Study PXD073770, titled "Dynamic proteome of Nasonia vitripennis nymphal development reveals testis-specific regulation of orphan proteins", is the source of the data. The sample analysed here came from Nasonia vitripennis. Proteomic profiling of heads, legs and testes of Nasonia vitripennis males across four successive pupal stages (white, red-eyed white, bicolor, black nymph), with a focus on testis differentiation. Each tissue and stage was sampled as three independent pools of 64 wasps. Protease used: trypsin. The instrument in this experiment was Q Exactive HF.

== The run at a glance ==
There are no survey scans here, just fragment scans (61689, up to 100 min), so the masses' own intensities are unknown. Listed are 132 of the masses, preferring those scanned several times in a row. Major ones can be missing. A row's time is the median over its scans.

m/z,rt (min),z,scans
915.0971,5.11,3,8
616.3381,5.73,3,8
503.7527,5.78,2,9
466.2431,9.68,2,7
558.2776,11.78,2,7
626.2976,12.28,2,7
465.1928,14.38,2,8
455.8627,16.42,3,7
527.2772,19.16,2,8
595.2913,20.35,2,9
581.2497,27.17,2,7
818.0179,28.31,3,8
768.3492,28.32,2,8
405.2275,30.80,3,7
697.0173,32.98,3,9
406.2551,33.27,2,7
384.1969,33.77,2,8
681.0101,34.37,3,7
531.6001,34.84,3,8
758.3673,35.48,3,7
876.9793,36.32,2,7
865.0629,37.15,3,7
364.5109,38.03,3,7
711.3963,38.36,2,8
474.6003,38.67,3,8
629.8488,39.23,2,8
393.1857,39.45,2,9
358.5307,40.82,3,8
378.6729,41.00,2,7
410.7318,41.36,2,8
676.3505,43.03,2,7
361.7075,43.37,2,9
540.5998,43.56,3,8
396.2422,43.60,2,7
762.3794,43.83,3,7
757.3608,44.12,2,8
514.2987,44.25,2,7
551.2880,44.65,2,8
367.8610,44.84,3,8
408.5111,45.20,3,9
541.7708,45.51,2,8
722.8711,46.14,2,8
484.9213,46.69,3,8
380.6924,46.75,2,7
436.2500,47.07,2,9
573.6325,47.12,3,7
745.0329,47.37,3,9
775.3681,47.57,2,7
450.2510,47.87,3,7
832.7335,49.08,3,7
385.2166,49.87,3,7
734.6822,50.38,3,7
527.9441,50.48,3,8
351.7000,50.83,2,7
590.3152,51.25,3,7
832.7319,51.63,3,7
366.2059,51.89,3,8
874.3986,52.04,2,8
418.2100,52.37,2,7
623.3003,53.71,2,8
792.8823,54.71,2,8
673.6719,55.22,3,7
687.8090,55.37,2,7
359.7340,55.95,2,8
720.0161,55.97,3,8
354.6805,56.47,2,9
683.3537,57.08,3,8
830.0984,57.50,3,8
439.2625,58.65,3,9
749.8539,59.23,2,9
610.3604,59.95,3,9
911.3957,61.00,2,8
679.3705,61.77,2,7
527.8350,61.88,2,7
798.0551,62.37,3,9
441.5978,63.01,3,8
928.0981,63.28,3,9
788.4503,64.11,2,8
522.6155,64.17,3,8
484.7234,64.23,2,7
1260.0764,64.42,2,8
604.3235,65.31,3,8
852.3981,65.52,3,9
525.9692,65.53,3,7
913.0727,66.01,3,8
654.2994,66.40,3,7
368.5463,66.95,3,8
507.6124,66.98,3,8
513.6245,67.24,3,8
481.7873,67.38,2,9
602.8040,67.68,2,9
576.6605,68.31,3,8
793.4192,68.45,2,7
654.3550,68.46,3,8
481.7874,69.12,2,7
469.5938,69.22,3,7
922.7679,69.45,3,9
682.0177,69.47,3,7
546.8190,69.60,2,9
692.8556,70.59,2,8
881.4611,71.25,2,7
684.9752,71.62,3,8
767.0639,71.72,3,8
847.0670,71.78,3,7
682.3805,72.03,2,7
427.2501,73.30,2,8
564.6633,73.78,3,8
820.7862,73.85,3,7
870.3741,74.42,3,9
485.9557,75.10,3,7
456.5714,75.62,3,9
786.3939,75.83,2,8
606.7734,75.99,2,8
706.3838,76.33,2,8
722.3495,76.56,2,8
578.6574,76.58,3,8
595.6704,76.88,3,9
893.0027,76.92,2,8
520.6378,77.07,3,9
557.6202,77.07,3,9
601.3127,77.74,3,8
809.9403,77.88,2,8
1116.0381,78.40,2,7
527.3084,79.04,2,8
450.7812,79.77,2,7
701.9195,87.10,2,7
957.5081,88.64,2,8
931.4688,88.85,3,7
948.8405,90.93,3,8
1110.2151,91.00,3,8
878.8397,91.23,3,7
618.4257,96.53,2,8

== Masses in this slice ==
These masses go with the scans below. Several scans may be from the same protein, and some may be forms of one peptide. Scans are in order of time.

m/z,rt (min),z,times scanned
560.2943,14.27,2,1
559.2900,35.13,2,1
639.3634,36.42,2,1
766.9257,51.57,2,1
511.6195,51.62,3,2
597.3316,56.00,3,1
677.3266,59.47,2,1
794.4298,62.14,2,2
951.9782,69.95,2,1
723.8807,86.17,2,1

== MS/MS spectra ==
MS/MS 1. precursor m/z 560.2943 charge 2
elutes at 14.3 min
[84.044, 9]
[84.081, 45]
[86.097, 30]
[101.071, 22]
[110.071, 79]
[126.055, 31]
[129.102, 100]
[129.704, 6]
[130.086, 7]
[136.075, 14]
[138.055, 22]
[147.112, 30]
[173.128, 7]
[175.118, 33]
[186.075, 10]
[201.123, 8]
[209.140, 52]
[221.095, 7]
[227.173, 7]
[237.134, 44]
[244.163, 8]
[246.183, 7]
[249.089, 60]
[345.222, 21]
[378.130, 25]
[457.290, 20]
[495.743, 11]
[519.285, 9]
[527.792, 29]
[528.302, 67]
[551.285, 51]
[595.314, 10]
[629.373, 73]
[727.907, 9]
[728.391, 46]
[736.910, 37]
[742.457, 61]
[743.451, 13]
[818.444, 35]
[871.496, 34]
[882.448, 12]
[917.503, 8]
Top hit: M(ox)TELTAGRPK, probability 99%
Ion assignments:
  84.04 imm. E-H2O
  84.08 imm. K-NH3
  86.10 imm. L/I
  129.10 y1-H2O
  130.09 y1-NH3
  147.11 y1
  221.10 a2
  244.16 y2
  249.09 b2
  378.13 b3
  457.29 y4
  551.29 precursor-H2O++
  629.37 y6
  742.46 y7
  871.50 y8

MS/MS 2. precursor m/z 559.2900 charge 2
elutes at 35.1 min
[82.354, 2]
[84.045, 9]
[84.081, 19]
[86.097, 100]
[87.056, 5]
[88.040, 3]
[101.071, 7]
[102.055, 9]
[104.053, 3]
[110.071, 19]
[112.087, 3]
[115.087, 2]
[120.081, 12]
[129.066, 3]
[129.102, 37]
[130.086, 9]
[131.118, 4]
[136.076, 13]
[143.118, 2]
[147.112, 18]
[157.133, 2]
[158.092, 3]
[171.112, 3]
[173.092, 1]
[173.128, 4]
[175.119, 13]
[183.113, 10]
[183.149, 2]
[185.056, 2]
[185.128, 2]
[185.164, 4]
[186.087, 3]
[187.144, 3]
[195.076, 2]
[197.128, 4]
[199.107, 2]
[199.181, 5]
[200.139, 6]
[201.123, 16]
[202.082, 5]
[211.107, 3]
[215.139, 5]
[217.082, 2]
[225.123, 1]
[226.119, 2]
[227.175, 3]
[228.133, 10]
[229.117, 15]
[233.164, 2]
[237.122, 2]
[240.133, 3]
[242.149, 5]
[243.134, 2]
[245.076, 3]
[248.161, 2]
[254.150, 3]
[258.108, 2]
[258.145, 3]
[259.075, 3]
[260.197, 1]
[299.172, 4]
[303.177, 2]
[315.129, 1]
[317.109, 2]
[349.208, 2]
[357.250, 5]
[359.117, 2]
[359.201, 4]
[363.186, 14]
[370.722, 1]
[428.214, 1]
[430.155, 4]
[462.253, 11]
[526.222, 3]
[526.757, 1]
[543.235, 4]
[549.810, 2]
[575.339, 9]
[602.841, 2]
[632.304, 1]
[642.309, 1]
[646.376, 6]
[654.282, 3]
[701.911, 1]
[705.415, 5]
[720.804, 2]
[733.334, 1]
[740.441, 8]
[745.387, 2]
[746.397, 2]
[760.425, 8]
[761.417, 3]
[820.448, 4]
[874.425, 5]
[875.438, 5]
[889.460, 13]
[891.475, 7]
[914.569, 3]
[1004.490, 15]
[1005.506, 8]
Top hit: IDENAIVSEK, probability 99%
Ion assignments:
  84.05 imm. E-H2O
  84.08 imm. K-NH3
  86.10 imm. L/I
  87.06 imm. N
  88.04 imm. D
  102.06 imm. E
  129.10 y1-H2O
  130.09 y1-NH3
  147.11 y1
  201.12 a2
  211.11 b2-H2O
  229.12 b2
  258.15 y2-H2O
  299.17 int. NAI
  315.13 int. ENA
  359.12 int. DEN
  363.19 y3
  428.21 int. ENAI
  430.16 int. DENA
  462.25 y4
  543.24 b5
  575.34 y5
  646.38 y6
  760.43 y7
  889.46 y8
  1004.49 y9

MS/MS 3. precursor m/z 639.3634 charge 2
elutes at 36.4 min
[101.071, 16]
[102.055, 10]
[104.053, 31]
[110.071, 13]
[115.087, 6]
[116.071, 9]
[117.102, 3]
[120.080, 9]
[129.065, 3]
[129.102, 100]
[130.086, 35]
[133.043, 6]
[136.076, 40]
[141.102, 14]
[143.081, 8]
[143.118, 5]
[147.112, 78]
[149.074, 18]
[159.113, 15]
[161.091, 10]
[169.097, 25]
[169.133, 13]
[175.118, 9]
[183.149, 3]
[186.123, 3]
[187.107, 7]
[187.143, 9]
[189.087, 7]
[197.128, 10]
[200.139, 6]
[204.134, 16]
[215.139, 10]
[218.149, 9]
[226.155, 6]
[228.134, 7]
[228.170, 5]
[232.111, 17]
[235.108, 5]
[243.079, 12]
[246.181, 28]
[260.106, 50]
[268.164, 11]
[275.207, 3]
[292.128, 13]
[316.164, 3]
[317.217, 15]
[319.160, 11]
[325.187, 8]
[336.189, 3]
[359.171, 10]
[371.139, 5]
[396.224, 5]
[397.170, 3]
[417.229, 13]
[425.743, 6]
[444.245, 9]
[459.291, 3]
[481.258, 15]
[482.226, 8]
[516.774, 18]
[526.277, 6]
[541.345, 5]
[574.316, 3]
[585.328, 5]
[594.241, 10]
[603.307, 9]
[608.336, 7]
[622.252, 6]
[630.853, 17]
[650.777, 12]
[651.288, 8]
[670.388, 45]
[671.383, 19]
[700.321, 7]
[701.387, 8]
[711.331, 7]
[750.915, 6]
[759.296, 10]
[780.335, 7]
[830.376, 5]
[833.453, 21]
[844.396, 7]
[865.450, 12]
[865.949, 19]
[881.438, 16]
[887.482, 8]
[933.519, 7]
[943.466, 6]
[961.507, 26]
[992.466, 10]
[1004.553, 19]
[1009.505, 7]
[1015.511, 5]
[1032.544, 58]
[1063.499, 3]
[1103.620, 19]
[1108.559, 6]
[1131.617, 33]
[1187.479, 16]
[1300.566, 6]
Top hit: RLGLTEYQAVK, probability 99%
Ion assignments:
  101.07 imm. Q
  102.06 imm. E
  129.10 y1-H2O
  130.09 y1-NH3
  136.08 imm. Y
  147.11 y1
  228.17 y2-H2O
  246.18 y2
  317.22 y3
  417.23 b7++
  481.26 b8++
  516.77 b9++
  541.35 b5
  608.34 y5
  630.85 precursor-NH3++
  670.39 b6
  833.45 b7
  933.52 a8
  961.51 b8
  1004.55 a9
  1015.51 b9-NH3
  1032.54 b9
  1103.62 a10
  1131.62 b10

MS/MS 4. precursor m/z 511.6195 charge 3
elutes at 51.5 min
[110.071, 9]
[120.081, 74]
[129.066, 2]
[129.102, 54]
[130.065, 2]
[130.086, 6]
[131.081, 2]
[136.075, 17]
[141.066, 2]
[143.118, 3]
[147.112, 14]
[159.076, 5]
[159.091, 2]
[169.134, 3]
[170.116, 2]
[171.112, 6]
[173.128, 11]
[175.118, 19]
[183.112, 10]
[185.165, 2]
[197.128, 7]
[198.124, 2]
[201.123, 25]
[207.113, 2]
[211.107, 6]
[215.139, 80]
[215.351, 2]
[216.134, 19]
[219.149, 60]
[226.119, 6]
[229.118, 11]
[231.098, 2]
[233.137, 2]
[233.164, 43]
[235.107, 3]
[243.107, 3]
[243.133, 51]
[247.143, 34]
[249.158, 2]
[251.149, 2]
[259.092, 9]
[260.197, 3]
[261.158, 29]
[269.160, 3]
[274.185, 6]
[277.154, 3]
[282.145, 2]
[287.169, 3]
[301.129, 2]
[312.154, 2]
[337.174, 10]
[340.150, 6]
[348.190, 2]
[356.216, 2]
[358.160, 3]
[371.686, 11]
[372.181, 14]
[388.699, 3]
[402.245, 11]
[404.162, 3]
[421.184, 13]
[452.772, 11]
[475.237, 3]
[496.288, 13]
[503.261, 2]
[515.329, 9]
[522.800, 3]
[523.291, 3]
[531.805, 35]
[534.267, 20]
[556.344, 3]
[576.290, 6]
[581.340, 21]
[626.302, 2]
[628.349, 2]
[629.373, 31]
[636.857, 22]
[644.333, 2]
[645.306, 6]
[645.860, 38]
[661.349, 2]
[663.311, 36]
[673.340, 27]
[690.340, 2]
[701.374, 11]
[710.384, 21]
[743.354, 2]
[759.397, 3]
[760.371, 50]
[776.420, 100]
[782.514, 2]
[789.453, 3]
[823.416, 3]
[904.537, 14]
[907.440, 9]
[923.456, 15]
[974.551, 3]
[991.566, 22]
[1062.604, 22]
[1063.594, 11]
Top hit: LEEVASKFNLQVR, probability 99%
Ion assignments:
  120.08 imm. F
  175.12 y1
  215.14 a2
  243.13 b2
  269.16 int. ASK-H2O
  274.19 y2
  287.17 int. ASK
  340.15 int. EEV-H2O
  358.16 int. EEV
  402.25 y3
  452.77 y7++
  496.29 y8++
  503.26 int. FNLQ
  515.33 y4
  522.80 y9-H2O++
  523.29 y9-NH3++
  531.81 y9++
  581.34 y10++
  629.37 y5
  636.86 y11-H2O++
  645.86 y11++
  701.37 y12-H2O++
  710.38 y12++
  904.54 y7
  991.57 y8
  1062.60 y9

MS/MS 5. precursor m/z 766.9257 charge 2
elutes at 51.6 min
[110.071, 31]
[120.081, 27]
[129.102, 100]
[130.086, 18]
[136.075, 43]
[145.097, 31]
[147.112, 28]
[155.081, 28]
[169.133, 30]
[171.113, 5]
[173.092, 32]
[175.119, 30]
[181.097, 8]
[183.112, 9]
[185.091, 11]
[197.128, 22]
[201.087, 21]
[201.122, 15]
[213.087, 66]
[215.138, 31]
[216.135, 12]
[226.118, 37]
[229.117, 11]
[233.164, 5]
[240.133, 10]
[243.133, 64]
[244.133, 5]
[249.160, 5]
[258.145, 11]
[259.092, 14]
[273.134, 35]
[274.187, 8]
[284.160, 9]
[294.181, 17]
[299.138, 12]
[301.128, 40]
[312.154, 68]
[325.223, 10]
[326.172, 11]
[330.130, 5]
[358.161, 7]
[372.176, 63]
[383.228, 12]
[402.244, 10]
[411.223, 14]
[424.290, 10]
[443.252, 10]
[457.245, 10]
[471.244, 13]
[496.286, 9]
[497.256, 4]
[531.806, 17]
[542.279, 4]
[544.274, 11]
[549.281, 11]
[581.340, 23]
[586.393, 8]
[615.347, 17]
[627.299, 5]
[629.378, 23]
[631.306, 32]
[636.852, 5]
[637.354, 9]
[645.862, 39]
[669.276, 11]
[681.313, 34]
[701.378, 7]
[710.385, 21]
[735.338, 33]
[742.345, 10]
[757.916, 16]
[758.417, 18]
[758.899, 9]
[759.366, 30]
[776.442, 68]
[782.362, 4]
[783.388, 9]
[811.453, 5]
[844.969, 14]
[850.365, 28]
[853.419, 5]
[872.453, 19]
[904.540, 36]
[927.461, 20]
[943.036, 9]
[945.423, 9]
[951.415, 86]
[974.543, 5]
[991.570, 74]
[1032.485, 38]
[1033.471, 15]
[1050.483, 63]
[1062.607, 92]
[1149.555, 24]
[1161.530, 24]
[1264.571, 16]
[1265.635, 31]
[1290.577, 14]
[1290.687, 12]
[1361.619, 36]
Same neutral mass as scan 4, at another charge and at about the same time. The peaks in common include scan 4's y7, y8, y8++, y9, y9++, y10++, y11++ and y12++.
Top hit: LEEVASKFNLQVR, probability 99%
Ion assignments:
  120.08 imm. F
  175.12 y1
  215.14 a2
  240.13 int. VAS-H2O
  243.13 b2
  258.15 int. VAS
  274.19 y2
  358.16 int. EEV
  372.18 b3
  402.24 y3
  443.25 a4
  471.24 b4
  496.29 y8++
  531.81 y9++
  542.28 b5
  581.34 y10++
  629.38 y5
  636.85 y11-H2O++
  637.35 y11-NH3++
  645.86 y11++
  701.38 y12-H2O++
  710.39 y12++
  757.92 precursor-H2O++
  758.42 precursor-NH3++
  776.44 y6
  904.54 y7
  974.54 y8-NH3
  991.57 y8
  1062.61 y9
Likely interfering peptide: TAPDVVTDGEWTSR (2+, m/z 767.36): b2 173.09, y4 549.28, y6 735.34, y7 850.37, y8 951.42, y9 1050.48, y10 1149.56

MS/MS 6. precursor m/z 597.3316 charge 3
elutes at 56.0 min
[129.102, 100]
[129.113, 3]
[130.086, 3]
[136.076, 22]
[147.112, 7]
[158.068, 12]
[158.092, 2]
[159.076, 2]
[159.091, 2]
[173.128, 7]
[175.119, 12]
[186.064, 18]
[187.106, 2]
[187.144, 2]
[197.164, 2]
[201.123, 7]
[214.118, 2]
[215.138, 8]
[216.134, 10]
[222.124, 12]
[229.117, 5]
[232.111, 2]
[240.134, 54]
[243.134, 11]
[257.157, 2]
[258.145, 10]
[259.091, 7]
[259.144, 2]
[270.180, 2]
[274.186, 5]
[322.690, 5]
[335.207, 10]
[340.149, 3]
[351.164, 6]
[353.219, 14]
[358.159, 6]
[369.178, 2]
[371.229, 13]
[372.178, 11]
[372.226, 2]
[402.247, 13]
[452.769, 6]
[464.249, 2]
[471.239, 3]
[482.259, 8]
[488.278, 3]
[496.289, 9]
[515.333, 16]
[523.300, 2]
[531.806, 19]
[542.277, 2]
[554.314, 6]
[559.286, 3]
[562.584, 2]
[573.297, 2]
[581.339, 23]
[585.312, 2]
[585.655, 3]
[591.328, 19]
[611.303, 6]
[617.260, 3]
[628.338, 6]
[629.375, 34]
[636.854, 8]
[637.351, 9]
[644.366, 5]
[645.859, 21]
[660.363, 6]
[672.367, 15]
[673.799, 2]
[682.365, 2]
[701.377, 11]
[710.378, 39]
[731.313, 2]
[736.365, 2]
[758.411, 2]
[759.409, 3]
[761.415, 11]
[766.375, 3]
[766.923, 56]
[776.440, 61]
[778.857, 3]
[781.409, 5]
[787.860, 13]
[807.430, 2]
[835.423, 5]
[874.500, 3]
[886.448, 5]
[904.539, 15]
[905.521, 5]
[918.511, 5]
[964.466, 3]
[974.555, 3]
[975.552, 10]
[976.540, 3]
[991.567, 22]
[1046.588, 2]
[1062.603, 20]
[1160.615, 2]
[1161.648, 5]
Against scan 5, this peptide measures about 257.14 Da heavier. The peaks in common include scan 5's y7, y8, y8++, y9, y9++, y10++, y11++ and y12++.
Top hit: EKLEEVASKFNLQVR, probability 99%
Ion assignments:
  129.11 imm. R
  158.09 y1-NH3
  159.08 int. AS
  175.12 y1
  201.12 int. EV-CO
  215.14 int. LE-CO
  216.13 int. SK
  229.12 int. EV
  240.13 b2-H2O
  243.13 int. LE
  257.16 y2-NH3
  258.15 b2
  259.09 int. EE
  274.19 y2
  340.15 int. EEV-H2O
  353.22 b3-H2O
  358.16 int. EEV
  371.23 b3
  372.18 int. LEE
  402.25 y3
  452.77 y7++
  482.26 b4-H2O
  496.29 y8++
  515.33 y4
  523.30 y9-NH3++
  531.81 y9++
  554.31 y14+++
  581.34 y10++
  591.33 precursor-H2O+++
  611.30 b5-H2O
  629.38 y5
  636.85 y11-H2O++
  637.35 y11-NH3++
  645.86 y11++
  701.38 y12-H2O++
  710.38 y12++
  758.41 y13-NH3++
  759.41 y6-NH3
  766.92 y13++
  776.44 y6
  781.41 b7-H2O
  886.45 b8
  904.54 y7
  974.56 y8-NH3
  991.57 y8
  1062.60 y9

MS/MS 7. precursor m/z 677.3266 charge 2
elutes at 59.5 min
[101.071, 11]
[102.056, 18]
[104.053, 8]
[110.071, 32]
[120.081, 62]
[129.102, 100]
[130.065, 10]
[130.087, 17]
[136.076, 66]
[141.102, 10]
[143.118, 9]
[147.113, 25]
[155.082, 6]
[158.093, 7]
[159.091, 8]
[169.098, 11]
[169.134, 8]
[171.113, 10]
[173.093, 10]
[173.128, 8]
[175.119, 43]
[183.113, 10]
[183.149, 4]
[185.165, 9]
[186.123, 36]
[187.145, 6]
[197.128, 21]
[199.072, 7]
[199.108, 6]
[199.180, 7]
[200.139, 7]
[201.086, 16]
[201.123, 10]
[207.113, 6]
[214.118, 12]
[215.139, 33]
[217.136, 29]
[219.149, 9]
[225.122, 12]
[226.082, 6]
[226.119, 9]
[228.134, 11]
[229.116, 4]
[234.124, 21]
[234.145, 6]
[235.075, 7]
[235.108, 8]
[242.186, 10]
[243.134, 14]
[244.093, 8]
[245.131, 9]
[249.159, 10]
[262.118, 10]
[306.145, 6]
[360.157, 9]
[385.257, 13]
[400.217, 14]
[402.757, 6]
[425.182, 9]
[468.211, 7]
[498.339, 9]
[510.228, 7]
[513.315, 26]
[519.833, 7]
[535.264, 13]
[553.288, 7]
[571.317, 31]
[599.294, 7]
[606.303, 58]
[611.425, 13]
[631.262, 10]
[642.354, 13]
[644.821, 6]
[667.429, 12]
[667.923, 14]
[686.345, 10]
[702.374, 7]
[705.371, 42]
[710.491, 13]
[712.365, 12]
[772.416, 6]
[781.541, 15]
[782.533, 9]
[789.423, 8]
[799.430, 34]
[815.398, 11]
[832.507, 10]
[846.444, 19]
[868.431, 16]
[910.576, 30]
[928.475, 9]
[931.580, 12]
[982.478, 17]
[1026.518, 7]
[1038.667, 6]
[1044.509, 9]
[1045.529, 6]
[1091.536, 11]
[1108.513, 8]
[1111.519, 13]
Top hit: ELENYVASC(cam)LR, probability 99%
Ion assignments:
  102.06 a1
  136.08 imm. Y
  158.09 y1-NH3
  175.12 y1
  215.14 a2
  225.12 b2-H2O
  243.13 b2
  468.21 b4-H2O
  535.26 y4
  606.30 y5
  705.37 y6
  868.43 y7
  982.48 y8
  1111.52 y9

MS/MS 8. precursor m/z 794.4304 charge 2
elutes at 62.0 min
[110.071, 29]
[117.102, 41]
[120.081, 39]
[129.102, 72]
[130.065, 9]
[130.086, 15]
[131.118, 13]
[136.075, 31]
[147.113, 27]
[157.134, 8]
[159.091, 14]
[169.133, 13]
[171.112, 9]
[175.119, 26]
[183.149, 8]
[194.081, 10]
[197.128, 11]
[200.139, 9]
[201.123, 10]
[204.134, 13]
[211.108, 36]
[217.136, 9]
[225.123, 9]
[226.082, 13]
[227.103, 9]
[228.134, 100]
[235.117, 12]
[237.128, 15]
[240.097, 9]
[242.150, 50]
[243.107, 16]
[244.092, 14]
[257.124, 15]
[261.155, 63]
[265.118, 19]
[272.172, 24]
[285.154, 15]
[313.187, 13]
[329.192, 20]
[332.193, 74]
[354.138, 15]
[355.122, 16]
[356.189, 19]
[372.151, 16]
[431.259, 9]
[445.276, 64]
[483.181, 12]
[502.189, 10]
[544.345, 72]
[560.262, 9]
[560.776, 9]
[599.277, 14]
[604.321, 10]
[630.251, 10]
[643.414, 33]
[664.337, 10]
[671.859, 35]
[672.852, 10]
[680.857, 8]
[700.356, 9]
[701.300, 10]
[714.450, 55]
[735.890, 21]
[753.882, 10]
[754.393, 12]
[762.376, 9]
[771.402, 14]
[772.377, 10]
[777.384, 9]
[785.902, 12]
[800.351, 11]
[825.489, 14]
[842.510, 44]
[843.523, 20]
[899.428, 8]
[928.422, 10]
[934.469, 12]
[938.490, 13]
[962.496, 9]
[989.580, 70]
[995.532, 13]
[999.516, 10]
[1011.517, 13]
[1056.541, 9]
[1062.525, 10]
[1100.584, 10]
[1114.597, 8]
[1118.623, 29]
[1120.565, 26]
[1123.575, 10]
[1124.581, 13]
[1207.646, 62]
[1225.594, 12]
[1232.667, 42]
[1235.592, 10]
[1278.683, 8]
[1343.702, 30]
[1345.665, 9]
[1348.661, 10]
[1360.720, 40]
Top hit: VQQNEFQAVVLAGGK, probability 99%
Ion assignments:
  120.08 imm. F
  129.10 y1-H2O
  130.09 y1-NH3
  147.11 y1
  171.11 int. AV
  200.14 a2
  204.13 y2
  211.11 b2-NH3
  226.08 int. NE-H2O
  228.13 b2
  242.15 int. LAG
  243.11 int. QN
  244.09 int. NE
  257.12 int. QQ
  261.16 y3
  332.19 y4
  354.14 int. QNE-H2O
  356.19 b3
  372.15 int. QNE
  445.28 y5
  544.35 y6
  599.28 b5
  643.41 y7
  671.86 y13-H2O++
  714.45 y8
  735.89 y14-H2O++
  825.49 y9-NH3
  842.51 y9
  928.42 b8-NH3
  989.58 y10
  1118.62 y11
  1232.67 y12
  1343.70 y13-NH3
  1360.72 y13

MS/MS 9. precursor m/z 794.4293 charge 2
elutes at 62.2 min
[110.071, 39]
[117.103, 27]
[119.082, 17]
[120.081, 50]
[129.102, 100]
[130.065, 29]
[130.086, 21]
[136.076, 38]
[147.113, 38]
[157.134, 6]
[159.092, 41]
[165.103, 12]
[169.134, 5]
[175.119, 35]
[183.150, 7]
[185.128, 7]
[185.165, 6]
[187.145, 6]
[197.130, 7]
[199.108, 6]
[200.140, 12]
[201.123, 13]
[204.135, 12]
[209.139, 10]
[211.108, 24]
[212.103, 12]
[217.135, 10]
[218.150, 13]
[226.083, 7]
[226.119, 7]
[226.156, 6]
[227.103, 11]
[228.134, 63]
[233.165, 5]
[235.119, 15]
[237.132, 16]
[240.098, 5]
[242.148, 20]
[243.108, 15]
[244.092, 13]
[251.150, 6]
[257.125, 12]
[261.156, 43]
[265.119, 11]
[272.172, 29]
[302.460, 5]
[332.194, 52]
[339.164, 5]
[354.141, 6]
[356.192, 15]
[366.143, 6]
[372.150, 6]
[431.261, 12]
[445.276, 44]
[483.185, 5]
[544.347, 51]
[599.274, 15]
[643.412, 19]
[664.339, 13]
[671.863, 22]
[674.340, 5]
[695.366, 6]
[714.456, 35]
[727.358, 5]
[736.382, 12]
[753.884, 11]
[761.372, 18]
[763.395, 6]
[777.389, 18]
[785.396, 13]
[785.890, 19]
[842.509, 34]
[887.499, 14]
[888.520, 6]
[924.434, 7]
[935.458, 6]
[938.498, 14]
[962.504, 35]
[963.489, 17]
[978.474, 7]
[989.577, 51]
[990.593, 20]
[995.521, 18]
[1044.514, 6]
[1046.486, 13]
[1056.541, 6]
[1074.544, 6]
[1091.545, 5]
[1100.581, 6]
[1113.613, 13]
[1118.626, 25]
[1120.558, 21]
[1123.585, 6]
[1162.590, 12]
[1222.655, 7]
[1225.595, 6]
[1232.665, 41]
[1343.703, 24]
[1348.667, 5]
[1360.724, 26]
The same precursor as scan 8 and at about the same time. Recurring here: that scan's y6, y7, y8, y9, y10, y11, y12 and y13.
Top hit: VQQNEFQAVVLAGGK, probability 99%
Ion assignments:
  120.08 imm. F
  129.10 y1-H2O
  130.09 y1-NH3
  147.11 y1
  157.13 int. LA-CO
  185.13 int. LA
  200.14 a2
  204.14 y2
  211.11 b2-NH3
  226.08 int. NE-H2O
  228.13 b2
  242.15 int. LAG
  243.11 int. QN
  244.09 int. NE
  257.13 int. QQ
  261.16 y3
  332.19 y4
  339.16 b3-NH3
  354.14 int. QNE-H2O
  356.19 b3
  372.15 int. QNE
  445.28 y5
  544.35 y6
  599.27 b5
  643.41 y7
  671.86 y13-H2O++
  714.46 y8
  736.38 y14-NH3++
  842.51 y9
  989.58 y10
  1044.51 b9
  1118.63 y11
  1232.67 y12
  1343.70 y13-NH3
  1360.72 y13

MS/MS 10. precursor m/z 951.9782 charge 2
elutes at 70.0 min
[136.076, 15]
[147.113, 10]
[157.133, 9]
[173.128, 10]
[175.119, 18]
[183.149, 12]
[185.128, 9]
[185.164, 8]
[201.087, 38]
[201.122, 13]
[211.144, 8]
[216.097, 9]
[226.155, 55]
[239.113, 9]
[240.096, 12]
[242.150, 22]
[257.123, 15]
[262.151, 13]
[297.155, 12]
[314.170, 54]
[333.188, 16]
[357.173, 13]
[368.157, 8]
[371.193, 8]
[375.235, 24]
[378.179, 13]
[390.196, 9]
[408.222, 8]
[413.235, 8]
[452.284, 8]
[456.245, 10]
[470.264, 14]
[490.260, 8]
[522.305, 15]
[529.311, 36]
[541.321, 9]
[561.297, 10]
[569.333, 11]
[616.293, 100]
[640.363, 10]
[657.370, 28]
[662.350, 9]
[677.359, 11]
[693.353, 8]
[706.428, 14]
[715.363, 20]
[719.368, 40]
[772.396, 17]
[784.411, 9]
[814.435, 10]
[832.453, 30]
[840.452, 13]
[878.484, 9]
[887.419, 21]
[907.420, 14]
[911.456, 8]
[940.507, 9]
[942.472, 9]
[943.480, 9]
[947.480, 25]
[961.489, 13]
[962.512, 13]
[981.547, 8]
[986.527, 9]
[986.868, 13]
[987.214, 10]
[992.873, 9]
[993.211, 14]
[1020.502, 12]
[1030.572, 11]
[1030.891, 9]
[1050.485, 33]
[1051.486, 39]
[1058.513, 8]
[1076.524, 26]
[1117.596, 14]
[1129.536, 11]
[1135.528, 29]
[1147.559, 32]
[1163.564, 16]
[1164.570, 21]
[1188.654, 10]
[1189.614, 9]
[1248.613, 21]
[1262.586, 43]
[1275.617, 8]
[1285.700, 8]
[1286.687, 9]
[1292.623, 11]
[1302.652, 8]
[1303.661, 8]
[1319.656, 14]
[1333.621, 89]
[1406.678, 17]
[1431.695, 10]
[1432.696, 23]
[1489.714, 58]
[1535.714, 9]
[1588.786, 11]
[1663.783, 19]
Top hit: AEIVGVADAEDIGTADSLR via the M+1 peak, probability 99%
Ion assignments:
  175.12 y1
  201.09 b2
  314.17 b3
  375.24 y3
  413.24 b4
  470.26 b5
  490.26 y4
  561.30 y5
  569.33 b6
  640.36 b7
  662.35 y6
  719.37 y7
  814.44 y8-H2O
  832.45 y8
  942.47 precursor-H2O++
  947.48 y9
  1058.51 y10-H2O
  1076.52 y10
  1129.54 y11-H2O
  1147.56 y11
  1262.59 y12
  1333.62 y13
  1432.70 y14
  1489.71 y15
  1588.79 y16

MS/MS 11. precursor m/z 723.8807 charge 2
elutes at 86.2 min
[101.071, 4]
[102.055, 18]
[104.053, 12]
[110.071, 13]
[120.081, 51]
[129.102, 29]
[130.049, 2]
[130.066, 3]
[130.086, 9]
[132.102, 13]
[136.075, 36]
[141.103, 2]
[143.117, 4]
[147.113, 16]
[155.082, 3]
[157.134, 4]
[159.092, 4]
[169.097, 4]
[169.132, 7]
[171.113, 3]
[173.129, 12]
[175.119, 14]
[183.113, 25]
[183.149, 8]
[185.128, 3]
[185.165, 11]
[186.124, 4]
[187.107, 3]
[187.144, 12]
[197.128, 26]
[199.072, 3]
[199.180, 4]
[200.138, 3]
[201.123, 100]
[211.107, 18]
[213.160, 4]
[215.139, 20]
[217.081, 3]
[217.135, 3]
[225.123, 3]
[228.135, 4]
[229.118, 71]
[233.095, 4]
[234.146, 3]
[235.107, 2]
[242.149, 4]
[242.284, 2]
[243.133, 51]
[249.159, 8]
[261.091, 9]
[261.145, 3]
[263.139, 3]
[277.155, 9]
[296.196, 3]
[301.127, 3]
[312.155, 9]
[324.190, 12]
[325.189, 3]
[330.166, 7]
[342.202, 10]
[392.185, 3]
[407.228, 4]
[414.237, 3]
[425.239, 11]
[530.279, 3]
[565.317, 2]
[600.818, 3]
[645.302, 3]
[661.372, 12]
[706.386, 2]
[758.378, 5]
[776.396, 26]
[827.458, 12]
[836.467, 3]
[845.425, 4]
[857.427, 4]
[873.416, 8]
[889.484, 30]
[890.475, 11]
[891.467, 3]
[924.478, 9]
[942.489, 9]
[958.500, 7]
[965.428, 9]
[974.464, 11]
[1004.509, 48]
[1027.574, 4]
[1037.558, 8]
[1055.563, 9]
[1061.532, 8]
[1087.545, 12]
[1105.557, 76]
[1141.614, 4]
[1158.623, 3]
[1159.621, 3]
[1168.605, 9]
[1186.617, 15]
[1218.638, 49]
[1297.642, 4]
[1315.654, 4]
Top hit: EVLTDIDRLMEI, probability 99%
Ion assignments:
  102.06 a1
  104.05 imm. M
  132.10 y1
  185.17 int. VL-CO
  187.14 int. LT-CO
  197.13 int. LT-H2O
  199.07 int. TD-H2O
  201.12 a2
  211.11 b2-H2O
  213.16 int. VL
  215.14 int. LT
  217.08 int. TD
  229.12 b2
  233.10 int. ME-CO
  243.13 y2-H2O
  261.09 int. ME
  261.15 y2
  312.16 int. LTD-H2O
  324.19 b3-H2O
  330.17 int. LTD
  342.20 b3
  392.19 y3
  425.24 b4-H2O
  530.28 int. RLME
  600.82 y10-H2O++
  661.37 y5
  776.40 y6
  889.48 y7
  924.48 b8-H2O
  942.49 b8
  1004.51 y8
  1037.56 b9-H2O
  1087.55 y9-H2O
  1105.56 y9
  1158.62 a10
  1159.62 a10 M+1
  1168.61 b10-H2O
  1186.62 b10
  1218.64 y10
  1297.64 b11-H2O
  1315.65 b11

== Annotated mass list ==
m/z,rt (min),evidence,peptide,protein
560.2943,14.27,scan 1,M(ox)TELTAGRPK,Translation initiation factor eIF2B subunit gamma (A0A7M6W5N7)
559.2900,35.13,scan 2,IDENAIVSEK,Translation initiation factor eIF2B subunit gamma (A0A7M6W5N7)
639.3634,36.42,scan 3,RLGLTEYQAVK,arginine kinase (A0A7M7QZS6)
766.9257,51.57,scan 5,LEEVASKFNLQVR,arginine kinase (A0A7M7QZS6)
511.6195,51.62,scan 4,LEEVASKFNLQVR,arginine kinase (A0A7M7QZS6)
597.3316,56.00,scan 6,EKLEEVASKFNLQVR,arginine kinase (A0A7M7QZS6)
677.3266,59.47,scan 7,ELENYVASC(cam)LR,Bromodomain-containing protein 2 (A0A7M7Q218)
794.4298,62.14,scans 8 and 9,VQQNEFQAVVLAGGK,Translation initiation factor eIF2B subunit gamma (A0A7M6W5N7)
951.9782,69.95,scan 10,AEIVGVADAEDIGTADSLR via the M+1 peak,Translation initiation factor eIF2B subunit gamma (A0A7M6W5N7)
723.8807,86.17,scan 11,EVLTDIDRLMEI,Translation initiation factor eIF2B subunit gamma (A0A7M6W5N7)

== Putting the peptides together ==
- Scans 1, 2, 8, 9, 10 and 11: 5 peptides of Translation initiation factor eIF2B subunit gamma (100117574, A0A7M6W5N7). These scans cover residues 2-16, 20-29, 80-98, 363-372 and 446-457 of its 457 residues.
- Scans 3, 4, 5 and 6: 3 peptides of arginine kinase (A0A7M7QZS6). These scans cover residues 341-355 and 376-386 of its 402 residues.